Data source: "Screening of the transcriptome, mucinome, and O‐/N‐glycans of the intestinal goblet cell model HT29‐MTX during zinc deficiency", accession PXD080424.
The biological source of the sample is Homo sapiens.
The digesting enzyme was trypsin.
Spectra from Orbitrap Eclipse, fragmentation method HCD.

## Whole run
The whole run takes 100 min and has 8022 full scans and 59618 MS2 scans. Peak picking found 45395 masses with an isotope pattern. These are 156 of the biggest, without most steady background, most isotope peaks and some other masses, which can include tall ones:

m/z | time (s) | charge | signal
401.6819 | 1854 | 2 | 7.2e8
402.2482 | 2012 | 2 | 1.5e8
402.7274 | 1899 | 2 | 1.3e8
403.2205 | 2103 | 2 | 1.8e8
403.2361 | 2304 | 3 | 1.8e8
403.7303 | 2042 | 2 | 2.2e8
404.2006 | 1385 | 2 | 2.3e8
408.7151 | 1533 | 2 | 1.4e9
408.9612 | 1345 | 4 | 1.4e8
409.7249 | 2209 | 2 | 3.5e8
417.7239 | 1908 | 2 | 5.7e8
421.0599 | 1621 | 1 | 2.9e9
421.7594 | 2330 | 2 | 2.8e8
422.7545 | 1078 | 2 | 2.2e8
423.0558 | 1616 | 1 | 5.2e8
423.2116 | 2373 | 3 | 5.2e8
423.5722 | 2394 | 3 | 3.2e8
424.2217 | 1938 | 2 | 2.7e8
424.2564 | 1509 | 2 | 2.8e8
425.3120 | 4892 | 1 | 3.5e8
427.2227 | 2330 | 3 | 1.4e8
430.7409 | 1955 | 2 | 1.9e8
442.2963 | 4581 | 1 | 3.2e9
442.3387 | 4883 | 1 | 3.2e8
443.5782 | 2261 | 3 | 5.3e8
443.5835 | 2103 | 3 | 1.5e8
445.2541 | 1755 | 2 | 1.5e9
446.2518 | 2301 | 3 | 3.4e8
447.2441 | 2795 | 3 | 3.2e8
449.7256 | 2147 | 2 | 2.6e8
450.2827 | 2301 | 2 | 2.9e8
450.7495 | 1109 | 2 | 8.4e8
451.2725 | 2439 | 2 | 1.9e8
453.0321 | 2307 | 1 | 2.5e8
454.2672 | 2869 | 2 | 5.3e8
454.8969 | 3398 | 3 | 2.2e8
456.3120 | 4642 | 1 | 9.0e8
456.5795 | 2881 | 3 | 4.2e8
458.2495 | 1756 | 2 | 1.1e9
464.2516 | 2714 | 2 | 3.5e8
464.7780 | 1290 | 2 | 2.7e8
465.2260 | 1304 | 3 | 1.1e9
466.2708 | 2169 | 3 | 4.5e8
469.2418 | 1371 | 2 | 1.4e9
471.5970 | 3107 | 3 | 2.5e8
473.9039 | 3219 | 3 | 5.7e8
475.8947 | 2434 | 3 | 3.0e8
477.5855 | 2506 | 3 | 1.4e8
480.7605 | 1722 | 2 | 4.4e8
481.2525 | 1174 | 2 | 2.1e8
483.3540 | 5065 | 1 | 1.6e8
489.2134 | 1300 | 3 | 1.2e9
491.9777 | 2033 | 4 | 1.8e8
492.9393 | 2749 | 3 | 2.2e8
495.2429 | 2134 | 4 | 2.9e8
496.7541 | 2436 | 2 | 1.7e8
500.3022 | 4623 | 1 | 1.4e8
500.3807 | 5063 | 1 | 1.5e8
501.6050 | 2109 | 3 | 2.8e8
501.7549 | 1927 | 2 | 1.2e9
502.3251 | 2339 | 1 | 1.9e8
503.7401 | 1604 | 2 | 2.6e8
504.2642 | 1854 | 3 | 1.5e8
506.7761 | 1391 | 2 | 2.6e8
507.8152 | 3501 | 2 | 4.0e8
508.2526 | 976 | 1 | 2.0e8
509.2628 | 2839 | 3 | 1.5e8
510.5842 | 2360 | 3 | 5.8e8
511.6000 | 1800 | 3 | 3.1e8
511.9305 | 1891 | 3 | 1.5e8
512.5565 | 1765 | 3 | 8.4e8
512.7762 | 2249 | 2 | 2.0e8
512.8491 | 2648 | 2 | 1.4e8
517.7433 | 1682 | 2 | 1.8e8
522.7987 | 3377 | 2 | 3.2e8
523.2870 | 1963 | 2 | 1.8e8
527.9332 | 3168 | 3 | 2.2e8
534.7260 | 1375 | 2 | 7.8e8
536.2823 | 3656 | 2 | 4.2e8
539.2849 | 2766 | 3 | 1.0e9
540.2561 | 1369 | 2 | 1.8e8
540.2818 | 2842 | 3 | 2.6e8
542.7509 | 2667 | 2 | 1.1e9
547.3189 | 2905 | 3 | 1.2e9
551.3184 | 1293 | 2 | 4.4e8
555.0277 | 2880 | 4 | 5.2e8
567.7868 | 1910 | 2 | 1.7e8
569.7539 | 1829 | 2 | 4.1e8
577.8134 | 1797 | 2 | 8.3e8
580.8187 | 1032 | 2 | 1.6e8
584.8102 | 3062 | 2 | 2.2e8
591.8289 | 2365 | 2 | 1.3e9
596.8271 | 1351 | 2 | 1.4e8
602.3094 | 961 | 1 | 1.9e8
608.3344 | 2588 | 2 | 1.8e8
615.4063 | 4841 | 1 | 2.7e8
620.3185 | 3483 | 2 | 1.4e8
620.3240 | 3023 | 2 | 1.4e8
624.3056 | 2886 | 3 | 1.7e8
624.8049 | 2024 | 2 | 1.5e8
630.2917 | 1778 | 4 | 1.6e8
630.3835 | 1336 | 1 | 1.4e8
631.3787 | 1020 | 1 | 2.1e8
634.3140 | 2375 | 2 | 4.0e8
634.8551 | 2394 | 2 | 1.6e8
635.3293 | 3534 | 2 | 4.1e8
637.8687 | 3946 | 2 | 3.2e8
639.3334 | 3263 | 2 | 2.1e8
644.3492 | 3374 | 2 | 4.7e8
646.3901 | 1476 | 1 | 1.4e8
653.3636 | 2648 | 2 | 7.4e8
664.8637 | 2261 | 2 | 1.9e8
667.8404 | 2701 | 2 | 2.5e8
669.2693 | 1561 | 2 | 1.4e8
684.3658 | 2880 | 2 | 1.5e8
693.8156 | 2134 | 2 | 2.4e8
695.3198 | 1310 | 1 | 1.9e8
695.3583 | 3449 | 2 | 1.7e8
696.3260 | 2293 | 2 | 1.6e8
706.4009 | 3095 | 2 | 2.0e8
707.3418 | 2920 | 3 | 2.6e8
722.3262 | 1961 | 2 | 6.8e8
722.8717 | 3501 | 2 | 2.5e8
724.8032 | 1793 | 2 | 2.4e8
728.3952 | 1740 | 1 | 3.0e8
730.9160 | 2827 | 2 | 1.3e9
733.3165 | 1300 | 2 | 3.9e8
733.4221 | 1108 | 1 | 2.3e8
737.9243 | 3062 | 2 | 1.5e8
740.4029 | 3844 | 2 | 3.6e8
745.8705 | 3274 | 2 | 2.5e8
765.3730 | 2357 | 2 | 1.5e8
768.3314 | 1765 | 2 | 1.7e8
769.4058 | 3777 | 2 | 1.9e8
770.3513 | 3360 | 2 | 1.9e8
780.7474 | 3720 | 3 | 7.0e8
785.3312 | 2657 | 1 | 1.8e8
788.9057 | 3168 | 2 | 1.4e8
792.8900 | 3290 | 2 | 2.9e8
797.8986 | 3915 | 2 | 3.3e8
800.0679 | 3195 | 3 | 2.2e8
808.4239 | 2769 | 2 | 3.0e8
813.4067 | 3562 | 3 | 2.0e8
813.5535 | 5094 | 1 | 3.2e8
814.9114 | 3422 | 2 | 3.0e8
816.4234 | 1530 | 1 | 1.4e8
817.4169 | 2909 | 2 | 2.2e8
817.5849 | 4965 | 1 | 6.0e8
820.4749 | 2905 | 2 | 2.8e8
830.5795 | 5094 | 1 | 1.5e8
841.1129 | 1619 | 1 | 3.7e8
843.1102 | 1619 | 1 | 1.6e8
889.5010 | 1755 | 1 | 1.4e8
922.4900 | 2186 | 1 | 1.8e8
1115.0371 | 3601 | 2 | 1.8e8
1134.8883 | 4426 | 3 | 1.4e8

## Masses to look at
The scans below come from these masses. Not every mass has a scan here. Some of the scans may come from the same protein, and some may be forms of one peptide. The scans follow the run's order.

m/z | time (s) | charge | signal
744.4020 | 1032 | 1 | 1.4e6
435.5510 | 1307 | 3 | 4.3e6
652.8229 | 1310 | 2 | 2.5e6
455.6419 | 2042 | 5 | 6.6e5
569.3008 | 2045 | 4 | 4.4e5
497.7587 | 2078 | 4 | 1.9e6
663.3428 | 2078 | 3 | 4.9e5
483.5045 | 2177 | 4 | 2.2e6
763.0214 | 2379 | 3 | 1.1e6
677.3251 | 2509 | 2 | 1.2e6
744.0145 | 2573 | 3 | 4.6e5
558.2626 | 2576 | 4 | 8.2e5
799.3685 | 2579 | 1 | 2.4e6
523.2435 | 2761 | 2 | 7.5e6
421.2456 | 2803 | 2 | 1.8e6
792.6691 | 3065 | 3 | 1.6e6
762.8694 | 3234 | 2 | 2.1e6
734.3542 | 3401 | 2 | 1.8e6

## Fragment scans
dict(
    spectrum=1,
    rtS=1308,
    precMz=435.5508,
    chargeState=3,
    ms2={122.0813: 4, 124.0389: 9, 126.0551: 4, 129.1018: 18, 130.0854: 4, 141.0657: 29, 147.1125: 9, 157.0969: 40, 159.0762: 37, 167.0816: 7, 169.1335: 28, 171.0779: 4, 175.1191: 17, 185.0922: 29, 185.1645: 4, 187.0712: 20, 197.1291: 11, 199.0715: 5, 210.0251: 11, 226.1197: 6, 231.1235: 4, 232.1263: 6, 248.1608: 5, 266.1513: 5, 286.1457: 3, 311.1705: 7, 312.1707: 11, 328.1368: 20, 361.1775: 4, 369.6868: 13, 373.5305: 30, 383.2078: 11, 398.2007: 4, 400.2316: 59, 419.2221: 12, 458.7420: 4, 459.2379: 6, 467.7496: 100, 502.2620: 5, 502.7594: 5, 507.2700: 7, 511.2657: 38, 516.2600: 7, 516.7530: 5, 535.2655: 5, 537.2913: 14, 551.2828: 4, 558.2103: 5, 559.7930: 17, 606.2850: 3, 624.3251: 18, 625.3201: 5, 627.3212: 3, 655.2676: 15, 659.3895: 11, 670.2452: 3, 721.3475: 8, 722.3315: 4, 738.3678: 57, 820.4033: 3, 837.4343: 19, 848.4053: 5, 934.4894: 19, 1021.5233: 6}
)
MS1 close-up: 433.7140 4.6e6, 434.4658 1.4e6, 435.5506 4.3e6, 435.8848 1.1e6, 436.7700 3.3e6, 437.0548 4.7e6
Ions assigned: 175.12 is y1 +R; 400.23 is y3 +PQ; 537.29 is y4 +H; 624.33 is y5 +S; 738.37 is y6 +N; 369.69 is y6++; 837.43 is y7 +V; 419.22 is y7++; 934.49 is y8 +P; 467.75 is y8++; 1021.52 is y9 +S; 511.27 is y9++; 559.79 is y10++ +P; 373.53 is y10+++; 187.07 is b2 +GE; 383.21 is y3-NH3; 721.35 is y6-NH3; 361.18 is y6-NH3++; 820.40 is y7-NH3; 458.74 is y8-H2O++; 459.24 is y8-NH3++; 502.26 is y9-H2O++; 551.28 is y10-NH3++; 159.08 is a2; 157.10 is int PS-CO; 167.08 is int PS-H2O; 169.13 is int PV-CO; 185.09 is int PS; 197.13 is int PV; 226.12 is int PQ; 311.17 is int PVN; 535.27 is int PVNSH; 502.76 is y9-H2O++ iso1
Suggested sequence: GEPSPVNSHPQR - very high

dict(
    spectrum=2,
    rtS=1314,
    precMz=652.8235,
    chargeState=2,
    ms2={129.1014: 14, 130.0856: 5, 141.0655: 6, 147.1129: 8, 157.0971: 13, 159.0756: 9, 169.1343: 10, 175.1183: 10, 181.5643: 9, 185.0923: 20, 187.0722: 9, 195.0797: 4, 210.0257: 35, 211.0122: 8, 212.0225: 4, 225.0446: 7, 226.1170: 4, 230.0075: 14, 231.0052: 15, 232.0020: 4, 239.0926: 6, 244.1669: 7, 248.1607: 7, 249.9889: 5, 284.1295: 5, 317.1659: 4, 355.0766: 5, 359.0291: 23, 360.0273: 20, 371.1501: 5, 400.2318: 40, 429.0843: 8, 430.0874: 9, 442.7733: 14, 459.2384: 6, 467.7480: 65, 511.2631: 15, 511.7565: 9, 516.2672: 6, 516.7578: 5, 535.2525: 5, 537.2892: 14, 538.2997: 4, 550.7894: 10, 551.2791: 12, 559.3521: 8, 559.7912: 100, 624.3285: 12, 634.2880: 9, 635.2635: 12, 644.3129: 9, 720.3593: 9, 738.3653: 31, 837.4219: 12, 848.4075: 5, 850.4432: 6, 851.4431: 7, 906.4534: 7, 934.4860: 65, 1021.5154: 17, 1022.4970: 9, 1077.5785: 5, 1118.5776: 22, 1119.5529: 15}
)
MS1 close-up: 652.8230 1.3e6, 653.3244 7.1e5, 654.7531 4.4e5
Same neutral mass as scan 1, at another charge and at about the same time. Recurring here: scan 1's y5, y6, y7, y8, y8++, y9, y9++ and y10++.
Ions assigned: 175.12 is y1 +R; 400.23 is y3 +PQ; 537.29 is y4 +H; 624.33 is y5 +S; 738.37 is y6 +N; 837.42 is y7 +V; 934.49 is y8 +P; 467.75 is y8++; 1021.52 is y9 +S; 511.26 is y9++; 1118.58 is y10 +P; 559.79 is y10++; 187.07 is b2 +GE; 284.13 is b3 +P; 371.15 is b4 +S; 720.36 is y6-H2O; 459.24 is y8-NH3++; 550.79 is y10-H2O++; 551.28 is y10-NH3++; 159.08 is a2; 644.31 is parent-NH3++; 157.10 is int PS-CO; 185.09 is int PS; 226.12 is int PQ
Suggested sequence: GEPSPVNSHPQR - very high

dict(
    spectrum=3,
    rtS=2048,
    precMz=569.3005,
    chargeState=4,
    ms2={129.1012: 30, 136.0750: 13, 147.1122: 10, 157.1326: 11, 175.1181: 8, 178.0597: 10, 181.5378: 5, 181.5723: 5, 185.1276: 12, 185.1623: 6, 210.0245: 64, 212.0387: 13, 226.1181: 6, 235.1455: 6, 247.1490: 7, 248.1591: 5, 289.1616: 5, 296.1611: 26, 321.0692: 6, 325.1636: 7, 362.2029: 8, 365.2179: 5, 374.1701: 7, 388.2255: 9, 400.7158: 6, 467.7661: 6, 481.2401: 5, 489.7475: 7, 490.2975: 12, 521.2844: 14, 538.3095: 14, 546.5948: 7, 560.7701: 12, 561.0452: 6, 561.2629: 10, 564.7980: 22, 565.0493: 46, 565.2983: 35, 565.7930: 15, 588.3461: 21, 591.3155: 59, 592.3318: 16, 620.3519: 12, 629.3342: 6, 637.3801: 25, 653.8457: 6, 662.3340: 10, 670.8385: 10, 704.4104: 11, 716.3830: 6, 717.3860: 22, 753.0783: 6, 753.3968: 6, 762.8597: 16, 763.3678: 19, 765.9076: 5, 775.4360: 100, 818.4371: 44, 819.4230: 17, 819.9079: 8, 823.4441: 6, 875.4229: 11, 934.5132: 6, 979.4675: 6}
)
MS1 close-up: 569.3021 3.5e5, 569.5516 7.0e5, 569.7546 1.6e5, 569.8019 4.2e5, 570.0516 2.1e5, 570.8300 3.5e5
Ions assigned: 147.11 is y1 +K; 248.16 is y2 +T; 362.20 is y3 +N; 490.30 is y4 +K; 934.51 is y8; 467.77 is y8++; 653.85 is y11++ +KED; 762.86 is y13++ +CD; 538.31 is b5; 637.38 is b6 +V; 670.84 is b12++; 481.24 is b13+++ +T; 129.10 is y1-H2O; 325.16 is b3-NH3; 521.28 is b5-NH3; 620.35 is b6-NH3; 662.33 is b12-NH3++; 564.80 is parent-H2O++++; 565.05 is parent-NH3++++; 565.30 is parent-NH3++++ iso1; 763.37 is y13++ iso1
Suggested sequence: QGRPVVICDKEDTETIKNTK - very high

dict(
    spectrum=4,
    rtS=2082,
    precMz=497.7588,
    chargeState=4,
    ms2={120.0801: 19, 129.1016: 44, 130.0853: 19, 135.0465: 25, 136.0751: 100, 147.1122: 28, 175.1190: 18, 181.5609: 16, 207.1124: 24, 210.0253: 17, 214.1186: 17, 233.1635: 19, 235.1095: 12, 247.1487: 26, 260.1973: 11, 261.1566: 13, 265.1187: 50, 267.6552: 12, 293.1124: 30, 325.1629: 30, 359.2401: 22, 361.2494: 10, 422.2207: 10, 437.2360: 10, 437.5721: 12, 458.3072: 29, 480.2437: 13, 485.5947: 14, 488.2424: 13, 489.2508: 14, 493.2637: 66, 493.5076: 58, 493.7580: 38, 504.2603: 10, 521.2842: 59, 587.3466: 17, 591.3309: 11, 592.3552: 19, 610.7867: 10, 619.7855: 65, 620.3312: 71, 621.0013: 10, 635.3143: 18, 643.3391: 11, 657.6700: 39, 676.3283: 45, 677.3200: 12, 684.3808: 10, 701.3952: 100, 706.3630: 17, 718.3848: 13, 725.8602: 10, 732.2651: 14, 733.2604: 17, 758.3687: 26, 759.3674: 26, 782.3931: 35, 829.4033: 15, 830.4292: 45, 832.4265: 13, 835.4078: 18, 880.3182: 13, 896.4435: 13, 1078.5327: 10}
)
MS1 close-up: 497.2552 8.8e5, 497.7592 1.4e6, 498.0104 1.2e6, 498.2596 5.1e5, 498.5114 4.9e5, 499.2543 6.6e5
Ions assigned: 147.11 is y1 +K; 260.20 is y2 +I; 361.25 is y3 +T; 591.33 is y5 +TE; 706.36 is y6 +D; 835.41 is y7 +E; 1078.53 is y9 +DK; 619.79 is y10++ +C[+57.0215]; 676.33 is y11++ +I; 725.86 is y12++ +V; 129.10 is y1-H2O; 130.09 is y1-NH3; 610.79 is y10-H2O++; 325.16 is b3-NH3; 422.22 is b4-NH3; 521.28 is b5-NH3; 504.26 is b9-H2O++; 493.26 is parent-H2O++++; 493.51 is parent-NH3++++; 493.76 is parent-NH3++++ iso1
Suggested sequence: QGRPVVIC[+57.0215]DKEDTETIK - very high

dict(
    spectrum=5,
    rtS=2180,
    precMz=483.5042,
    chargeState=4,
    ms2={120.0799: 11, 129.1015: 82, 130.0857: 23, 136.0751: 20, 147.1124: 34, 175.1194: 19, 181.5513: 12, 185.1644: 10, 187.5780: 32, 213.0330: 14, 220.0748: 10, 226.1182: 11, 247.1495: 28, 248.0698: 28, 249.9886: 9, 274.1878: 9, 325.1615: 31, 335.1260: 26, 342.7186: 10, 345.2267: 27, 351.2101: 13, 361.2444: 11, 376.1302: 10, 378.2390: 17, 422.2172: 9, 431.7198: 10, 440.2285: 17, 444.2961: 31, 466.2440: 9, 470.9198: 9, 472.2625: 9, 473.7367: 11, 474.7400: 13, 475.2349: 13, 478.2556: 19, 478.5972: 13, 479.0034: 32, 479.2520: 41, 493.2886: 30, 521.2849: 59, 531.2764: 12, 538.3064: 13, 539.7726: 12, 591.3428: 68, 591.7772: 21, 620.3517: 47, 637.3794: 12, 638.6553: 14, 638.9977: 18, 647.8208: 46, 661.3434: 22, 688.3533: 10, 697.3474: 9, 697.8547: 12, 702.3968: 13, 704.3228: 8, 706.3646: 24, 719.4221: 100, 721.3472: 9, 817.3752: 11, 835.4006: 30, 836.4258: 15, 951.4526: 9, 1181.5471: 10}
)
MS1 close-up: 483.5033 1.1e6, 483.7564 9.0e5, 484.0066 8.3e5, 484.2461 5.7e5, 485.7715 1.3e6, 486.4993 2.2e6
Relative to scan 4, the neutral mass is about 57.02 Da lighter. Shared peaks include scan 4's y1, y3, y5, y6 and y7. Shifted by that mass, divided by the ion's charge: that scan's y11++ to 647.82, y12++ to 697.35.
Ions assigned: 147.11 is y1 +K; 361.24 is y3 +TI; 591.34 is y5 +TE; 706.36 is y6 +D; 835.40 is y7 +E; 539.77 is y9++ +DK; 1181.55 is y10 +C; 647.82 is y11++ +I; 697.35 is y12++ +V; 538.31 is b5; 637.38 is b6 +V; 721.35 is b13++; 129.10 is y1-H2O; 130.09 is y1-NH3; 688.35 is y6-H2O; 473.74 is y8-NH3++; 325.16 is b3-NH3; 422.22 is b4-NH3; 521.28 is b5-NH3; 620.35 is b6-NH3; 479.00 is parent-H2O++++; 479.25 is parent-NH3++++; 697.85 is y12++ iso1
Suggested sequence: QGRPVVICDKEDTETIK - very high

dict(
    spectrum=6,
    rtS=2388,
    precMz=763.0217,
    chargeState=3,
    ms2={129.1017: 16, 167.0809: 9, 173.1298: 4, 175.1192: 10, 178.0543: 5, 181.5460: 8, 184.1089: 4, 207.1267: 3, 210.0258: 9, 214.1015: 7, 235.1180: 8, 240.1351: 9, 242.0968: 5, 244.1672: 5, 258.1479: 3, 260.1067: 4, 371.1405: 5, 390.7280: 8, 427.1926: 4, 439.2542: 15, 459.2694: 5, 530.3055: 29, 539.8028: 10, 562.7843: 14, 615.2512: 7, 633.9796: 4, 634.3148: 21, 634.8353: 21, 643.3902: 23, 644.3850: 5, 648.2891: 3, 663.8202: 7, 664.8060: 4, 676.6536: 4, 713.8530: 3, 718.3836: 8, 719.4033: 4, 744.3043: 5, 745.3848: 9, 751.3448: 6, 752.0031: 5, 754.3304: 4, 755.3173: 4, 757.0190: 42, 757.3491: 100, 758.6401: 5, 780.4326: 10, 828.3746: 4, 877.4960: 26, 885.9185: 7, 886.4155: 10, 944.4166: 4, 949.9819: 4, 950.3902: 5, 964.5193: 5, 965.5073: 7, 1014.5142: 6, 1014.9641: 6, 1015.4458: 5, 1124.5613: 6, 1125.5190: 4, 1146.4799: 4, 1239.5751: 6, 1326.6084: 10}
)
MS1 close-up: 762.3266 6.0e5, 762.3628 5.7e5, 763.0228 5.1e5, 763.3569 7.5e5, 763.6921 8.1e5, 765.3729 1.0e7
Ions assigned: 175.12 is y1 +R; 459.27 is y4 +NIG; 530.31 is y5 +A; 643.39 is y6 +I; 390.73 is y7++ +H; 877.50 is y8 +P; 439.25 is y8++; 964.52 is y9 +S; 1124.56 is y10 +C[+57.0215]; 562.78 is y10++; 1239.58 is y11 +D; 1326.61 is y12 +S; 663.82 is y12++; 885.92 is y16++; 676.65 is y18+++ +EK; 260.11 is b2 +QM; 242.10 is b2-H2O; 371.14 is b3-H2O; 615.25 is b5-NH3; 944.42 is b8-NH3; 1146.48 is b10-NH3; 757.02 is parent-H2O+++; 757.35 is parent-NH3+++; 235.12 is int PH; 886.42 is y16++ iso1
Suggested sequence: QMEKDETVSDC[+57.0215]SPHIANIGR - very high

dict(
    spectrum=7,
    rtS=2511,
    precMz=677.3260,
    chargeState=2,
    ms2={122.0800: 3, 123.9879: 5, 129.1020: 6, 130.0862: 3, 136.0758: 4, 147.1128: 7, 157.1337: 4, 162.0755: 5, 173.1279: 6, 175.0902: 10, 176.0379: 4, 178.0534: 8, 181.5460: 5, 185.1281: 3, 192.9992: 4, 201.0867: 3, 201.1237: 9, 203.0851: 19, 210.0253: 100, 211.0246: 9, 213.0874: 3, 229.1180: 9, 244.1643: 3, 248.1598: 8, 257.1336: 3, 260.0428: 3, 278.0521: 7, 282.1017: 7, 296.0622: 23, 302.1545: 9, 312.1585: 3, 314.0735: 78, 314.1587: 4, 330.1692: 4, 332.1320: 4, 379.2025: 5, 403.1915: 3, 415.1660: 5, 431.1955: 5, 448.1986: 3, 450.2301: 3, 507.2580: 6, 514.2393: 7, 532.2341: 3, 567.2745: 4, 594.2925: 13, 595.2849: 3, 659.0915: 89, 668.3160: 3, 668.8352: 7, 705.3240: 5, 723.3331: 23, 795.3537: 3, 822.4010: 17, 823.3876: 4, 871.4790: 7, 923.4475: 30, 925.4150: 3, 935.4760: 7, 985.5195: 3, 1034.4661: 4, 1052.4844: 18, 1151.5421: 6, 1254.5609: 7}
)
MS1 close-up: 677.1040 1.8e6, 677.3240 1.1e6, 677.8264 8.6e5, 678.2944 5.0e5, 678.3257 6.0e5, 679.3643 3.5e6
Ions assigned: 147.11 is y1 +K; 248.16 is y2 +T; 379.20 is y3 +M; 450.23 is y4 +A; 507.26 is y5 +G; 594.29 is y6 +S; 723.33 is y7 +E; 822.40 is y8 +V; 923.45 is y9 +T; 1052.48 is y10 +E; 1151.54 is y11 +V; 1254.56 is y12 +C; 203.09 is b2 +VC; 302.15 is b3 +V; 431.20 is b4 +E; 532.23 is b5 +T; 129.10 is y1-H2O; 130.09 is y1-NH3; 705.32 is y7-H2O; 403.19 is y8-NH3++; 1034.47 is y10-H2O; 567.27 is y11-H2O++; 514.24 is b5-H2O; 175.09 is a2; 668.32 is parent-H2O++
Suggested sequence: VCVETVESGAMTK - very high

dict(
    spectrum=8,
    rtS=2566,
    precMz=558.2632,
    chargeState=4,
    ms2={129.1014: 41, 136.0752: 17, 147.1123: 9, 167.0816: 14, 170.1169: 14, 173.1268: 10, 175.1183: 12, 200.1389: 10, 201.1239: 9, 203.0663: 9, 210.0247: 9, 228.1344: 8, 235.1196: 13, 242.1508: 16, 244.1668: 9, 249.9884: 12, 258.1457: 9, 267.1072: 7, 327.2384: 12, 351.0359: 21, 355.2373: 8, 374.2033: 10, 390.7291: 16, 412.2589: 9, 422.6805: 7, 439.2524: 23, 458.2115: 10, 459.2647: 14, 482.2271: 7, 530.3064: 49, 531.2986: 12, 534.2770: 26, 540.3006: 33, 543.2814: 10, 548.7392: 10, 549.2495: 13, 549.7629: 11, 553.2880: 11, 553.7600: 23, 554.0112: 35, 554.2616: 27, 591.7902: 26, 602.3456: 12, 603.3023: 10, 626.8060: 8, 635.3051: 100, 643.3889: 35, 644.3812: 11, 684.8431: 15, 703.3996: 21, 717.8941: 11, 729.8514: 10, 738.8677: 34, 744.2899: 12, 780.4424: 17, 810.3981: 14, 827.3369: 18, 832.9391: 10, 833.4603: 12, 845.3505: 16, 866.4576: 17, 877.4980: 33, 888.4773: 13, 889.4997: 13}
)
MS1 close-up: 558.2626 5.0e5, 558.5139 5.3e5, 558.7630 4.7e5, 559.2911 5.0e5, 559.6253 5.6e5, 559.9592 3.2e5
Compared with scan 6, the neutral mass is about 57.02 Da lighter. Recurring here: scan 6's y1, y4, y5, y6, y7++, y8 and y8++. Moved by the same mass, divided by the ion's charge: scan 6's y10++ to 534.28, y12++ to 635.31.
Ions assigned: 175.12 is y1 +R; 459.26 is y4 +NIG; 530.31 is y5 +A; 643.39 is y6 +I; 780.44 is y7 +H; 390.73 is y7++; 877.50 is y8 +P; 439.25 is y8++; 534.28 is y10++ +CS; 591.79 is y11++ +D; 635.31 is y12++ +S; 684.84 is y13++ +V; 744.29 is b6-NH3; 845.35 is b7-NH3; 422.68 is b7-H2O++; 553.76 is parent-H2O++++; 554.01 is parent-NH3++++; 173.13 is int TV-CO; 200.14 is int NI-CO; 201.12 is int TV; 203.07 is int SD; 228.13 is int NI; 235.12 is int PH; 258.15 is int EK; 412.26 is int IANI; 554.26 is parent-NH3++++ iso1
Suggested sequence: QMEKDETVSDCSPHIANIGR - very high

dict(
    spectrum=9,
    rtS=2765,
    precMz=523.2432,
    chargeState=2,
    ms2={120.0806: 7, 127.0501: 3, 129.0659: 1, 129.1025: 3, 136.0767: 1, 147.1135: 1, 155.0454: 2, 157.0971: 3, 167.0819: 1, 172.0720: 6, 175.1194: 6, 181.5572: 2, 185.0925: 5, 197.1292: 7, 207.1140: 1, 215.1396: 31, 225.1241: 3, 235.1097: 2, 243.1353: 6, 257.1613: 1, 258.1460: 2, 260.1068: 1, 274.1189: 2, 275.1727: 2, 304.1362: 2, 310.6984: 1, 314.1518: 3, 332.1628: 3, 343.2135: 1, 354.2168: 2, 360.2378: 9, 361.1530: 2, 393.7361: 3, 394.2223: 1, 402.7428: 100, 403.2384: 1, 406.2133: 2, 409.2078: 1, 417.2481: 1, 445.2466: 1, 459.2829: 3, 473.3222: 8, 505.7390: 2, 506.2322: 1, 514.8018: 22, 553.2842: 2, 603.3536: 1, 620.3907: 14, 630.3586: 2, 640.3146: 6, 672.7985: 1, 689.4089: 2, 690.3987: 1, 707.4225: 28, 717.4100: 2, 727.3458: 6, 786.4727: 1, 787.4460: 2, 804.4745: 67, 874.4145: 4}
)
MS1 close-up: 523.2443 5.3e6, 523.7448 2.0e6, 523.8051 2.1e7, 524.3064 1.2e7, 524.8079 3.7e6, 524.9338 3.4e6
Ions assigned: 147.11 is y1 +K; 275.17 is y2 +Q; 406.21 is y3 +M; 553.28 is y4 +F; 640.31 is y5 +S; 727.35 is y6 +S; 874.41 is y7 +F; 172.07 is b2 +GN; 129.10 is y1-H2O; 257.16 is y2-H2O; 258.15 is y2-NH3; 155.05 is b2-NH3; 120.08 is imm F
Suggested sequence: GNFSSFMQK - high
Another precursor seems to contribute: ELPSFLGKR/2 at m/z 523.80, with 175.12 is y1; 243.14 is b2; 360.24 is y3; 473.32 is y4; 620.39 is y5; 707.42 is y6; 804.47 is y7

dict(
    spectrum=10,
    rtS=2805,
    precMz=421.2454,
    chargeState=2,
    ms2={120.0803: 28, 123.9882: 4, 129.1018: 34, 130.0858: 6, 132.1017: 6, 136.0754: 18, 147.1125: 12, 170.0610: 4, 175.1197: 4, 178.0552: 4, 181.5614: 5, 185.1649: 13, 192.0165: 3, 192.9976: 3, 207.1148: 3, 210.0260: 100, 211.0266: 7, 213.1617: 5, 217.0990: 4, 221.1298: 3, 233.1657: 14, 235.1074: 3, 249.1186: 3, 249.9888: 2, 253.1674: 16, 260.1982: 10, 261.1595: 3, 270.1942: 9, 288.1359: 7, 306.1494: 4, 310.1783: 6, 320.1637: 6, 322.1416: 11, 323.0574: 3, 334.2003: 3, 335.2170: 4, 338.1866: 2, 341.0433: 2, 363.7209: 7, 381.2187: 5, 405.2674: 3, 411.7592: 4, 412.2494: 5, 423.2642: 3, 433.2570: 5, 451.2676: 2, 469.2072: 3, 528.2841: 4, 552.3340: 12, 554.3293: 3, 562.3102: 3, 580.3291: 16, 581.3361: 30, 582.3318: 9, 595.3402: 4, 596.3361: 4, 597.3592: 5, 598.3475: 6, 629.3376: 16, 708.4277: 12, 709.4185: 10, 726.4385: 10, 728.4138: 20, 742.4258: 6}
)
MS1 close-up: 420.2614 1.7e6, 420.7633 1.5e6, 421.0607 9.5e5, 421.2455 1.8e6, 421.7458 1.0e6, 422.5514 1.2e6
Ions assigned: 147.11 is y1 +K; 310.18 is y2 +Y; 381.22 is y3 +A; 528.28 is y4 +F; 629.34 is y5 +T; 742.43 is y6 +L; 213.16 is b2 +VL; 129.10 is y1-H2O; 130.09 is y1-NH3; 185.16 is a2; 412.25 is parent-H2O++; 320.16 is int TFA; 120.08 is imm F; 136.08 is imm Y
Suggested sequence: VLTFAYK - very high

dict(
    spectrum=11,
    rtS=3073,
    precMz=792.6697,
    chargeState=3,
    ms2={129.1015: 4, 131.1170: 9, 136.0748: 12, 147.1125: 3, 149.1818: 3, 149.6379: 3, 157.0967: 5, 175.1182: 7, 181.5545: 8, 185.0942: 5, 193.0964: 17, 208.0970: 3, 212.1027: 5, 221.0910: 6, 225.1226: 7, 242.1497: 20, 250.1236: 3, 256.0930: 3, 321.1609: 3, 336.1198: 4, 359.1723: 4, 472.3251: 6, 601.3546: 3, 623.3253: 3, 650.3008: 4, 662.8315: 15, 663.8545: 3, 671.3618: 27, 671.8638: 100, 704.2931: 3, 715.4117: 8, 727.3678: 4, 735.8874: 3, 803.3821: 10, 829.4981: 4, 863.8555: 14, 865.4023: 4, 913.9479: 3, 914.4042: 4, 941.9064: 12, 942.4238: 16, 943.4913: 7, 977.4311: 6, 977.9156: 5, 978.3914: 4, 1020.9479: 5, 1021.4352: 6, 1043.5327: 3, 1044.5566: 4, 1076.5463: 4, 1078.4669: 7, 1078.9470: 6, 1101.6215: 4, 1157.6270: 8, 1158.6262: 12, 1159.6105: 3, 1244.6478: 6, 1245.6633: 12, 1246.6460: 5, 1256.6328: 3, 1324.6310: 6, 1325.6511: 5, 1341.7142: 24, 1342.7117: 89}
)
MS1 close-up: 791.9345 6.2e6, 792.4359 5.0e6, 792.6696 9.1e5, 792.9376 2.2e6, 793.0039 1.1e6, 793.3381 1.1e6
Ions assigned: 147.11 is y1 +K; 250.12 is y2 +C; 321.16 is y3 +A; 704.29 is y13++; 863.86 is y16++ +GFD; 941.91 is y18++ +GV; 977.43 is y19++ +A; 1020.95 is y20++ +S; 1078.47 is y21++ +D; 221.09 is b2 +GY; 336.12 is b3 +D; 129.10 is y1-H2O; 193.10 is a2; 136.07 is imm Y
Suggested sequence: GYDSAGVGFDGGNDKDWEANACK - high

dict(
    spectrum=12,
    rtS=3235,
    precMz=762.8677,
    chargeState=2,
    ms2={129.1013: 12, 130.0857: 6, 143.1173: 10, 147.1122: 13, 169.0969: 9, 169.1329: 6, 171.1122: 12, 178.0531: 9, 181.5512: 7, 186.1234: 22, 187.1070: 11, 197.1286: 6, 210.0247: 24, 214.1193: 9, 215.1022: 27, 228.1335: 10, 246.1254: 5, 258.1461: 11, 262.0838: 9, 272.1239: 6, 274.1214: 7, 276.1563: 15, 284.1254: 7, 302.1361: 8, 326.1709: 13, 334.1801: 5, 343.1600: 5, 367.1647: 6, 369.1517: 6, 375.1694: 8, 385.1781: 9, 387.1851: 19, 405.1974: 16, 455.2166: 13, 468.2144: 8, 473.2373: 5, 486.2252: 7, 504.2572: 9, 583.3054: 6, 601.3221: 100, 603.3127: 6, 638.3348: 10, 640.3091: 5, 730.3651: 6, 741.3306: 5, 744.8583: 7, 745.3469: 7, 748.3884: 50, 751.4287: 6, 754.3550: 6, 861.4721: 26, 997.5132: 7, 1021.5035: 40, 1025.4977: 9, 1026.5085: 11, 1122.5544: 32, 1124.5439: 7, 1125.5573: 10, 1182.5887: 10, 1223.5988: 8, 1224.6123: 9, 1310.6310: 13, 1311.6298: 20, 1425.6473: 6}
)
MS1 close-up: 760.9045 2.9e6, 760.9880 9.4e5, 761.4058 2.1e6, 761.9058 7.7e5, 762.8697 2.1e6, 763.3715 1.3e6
Ions assigned: 147.11 is y1 +K; 276.16 is y2 +E; 405.20 is y3 +E; 601.32 is y5 +PV; 748.39 is y6 +F; 861.47 is y7 +L; 1021.50 is y8 +C[+57.0215]; 1122.55 is y9 +T; 1223.60 is y10 +T; 1310.63 is y11 +S; 1425.65 is y12 +D; 215.10 is b2 +VD; 302.14 is b3 +S; 129.10 is y1-H2O; 130.09 is y1-NH3; 258.15 is y2-H2O; 387.19 is y3-H2O; 583.31 is y5-H2O; 730.37 is y6-H2O; 284.13 is b3-H2O; 385.18 is b4-H2O; 486.23 is b5-H2O; 187.11 is a2; 754.36 is parent-NH3++; 169.13 is int PV-CO; 197.13 is int PV; 246.13 is int C[+57.0215]L-CO; 262.08 is int TC[+57.0215]; 274.12 is int C[+57.0215]L; 326.17 is int PVE; 375.17 is int TC[+57.0215]L; 455.22 is int PVEE; 473.24 is int FPVE; 1224.61 is y10 iso1
Suggested sequence: VDSTTC[+57.0215]LFPVEEK - very high

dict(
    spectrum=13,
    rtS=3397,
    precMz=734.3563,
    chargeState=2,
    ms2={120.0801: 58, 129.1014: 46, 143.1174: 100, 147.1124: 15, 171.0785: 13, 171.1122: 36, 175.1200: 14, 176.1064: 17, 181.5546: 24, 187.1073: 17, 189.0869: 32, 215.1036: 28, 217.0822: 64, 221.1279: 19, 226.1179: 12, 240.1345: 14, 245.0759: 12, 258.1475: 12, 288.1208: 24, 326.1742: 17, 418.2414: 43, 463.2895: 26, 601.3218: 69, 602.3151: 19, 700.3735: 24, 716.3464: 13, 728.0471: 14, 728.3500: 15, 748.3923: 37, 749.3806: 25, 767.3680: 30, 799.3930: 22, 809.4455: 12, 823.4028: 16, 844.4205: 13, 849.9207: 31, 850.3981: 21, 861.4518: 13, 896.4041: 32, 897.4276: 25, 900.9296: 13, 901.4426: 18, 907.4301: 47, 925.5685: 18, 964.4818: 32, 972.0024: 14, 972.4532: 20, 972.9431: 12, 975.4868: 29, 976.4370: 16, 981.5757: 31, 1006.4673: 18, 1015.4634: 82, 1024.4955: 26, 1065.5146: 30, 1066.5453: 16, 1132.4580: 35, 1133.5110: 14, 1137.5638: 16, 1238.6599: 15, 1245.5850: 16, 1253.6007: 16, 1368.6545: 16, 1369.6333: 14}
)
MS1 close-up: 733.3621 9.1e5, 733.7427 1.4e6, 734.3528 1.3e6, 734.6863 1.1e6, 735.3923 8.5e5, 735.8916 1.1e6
Relative to scan 12, the neutral mass is about 57.02 Da lighter. The peaks in common include that scan's b2, y1, y5 and y6. Moved by the same mass: that scan's y8 to 964.48, y9 to 1065.51, y11 to 1253.60, y12 to 1368.65.
Ions assigned: 147.11 is y1 +K; 601.32 is y5; 748.39 is y6 +F; 964.48 is y8 +CL; 1065.51 is y9 +T; 1253.60 is y11 +ST; 1368.65 is y12 +D; 215.10 is b2 +VD; 129.10 is y1-H2O; 258.15 is y2-H2O; 187.11 is a2; 326.17 is int PVE; 120.08 is imm F
Suggested sequence: VDSTTCLFPVEEK - very high

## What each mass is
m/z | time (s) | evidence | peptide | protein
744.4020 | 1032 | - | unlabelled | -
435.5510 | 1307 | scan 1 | GEPSPVNSHPQR | GFPT1
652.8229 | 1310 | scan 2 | GEPSPVNSHPQR | GFPT1
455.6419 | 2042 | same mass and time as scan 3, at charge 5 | QGRPVVICDKEDTETIKNTK | GFPT1
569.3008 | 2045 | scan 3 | QGRPVVICDKEDTETIKNTK | GFPT1
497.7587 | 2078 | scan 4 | QGRPVVIC[+57.0215]DKEDTETIK | GFPT1
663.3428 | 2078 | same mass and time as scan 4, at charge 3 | QGRPVVIC[+57.0215]DKEDTETIK | GFPT1
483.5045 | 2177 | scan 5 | QGRPVVICDKEDTETIK | GFPT1
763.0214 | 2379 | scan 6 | QMEKDETVSDC[+57.0215]SPHIANIGR | CAPZB
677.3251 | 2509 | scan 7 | VCVETVESGAMTK | IDH2
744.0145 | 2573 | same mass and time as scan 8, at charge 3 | QMEKDETVSDCSPHIANIGR | CAPZB
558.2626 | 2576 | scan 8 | QMEKDETVSDCSPHIANIGR | CAPZB
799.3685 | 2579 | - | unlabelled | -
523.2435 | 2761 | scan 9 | GNFSSFMQK | GFPT1
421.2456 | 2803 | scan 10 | VLTFAYK | TPP2
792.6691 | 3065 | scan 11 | GYDSAGVGFDGGNDKDWEANACK | GFPT1
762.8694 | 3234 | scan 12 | VDSTTC[+57.0215]LFPVEEK | GFPT1
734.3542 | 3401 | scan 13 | VDSTTCLFPVEEK | GFPT1

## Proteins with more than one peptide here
- Scans 1, 2, 3, 4, 5, 9, 11, 12 and 13: 6 peptides of Glutamine--fructose-6-phosphate aminotransferase [isomerizing] 1 (GFPT1, Q06210). These scans cover residues 34-56, 100-111, 259-271, 337-345 and 631-650 of its 699 residues.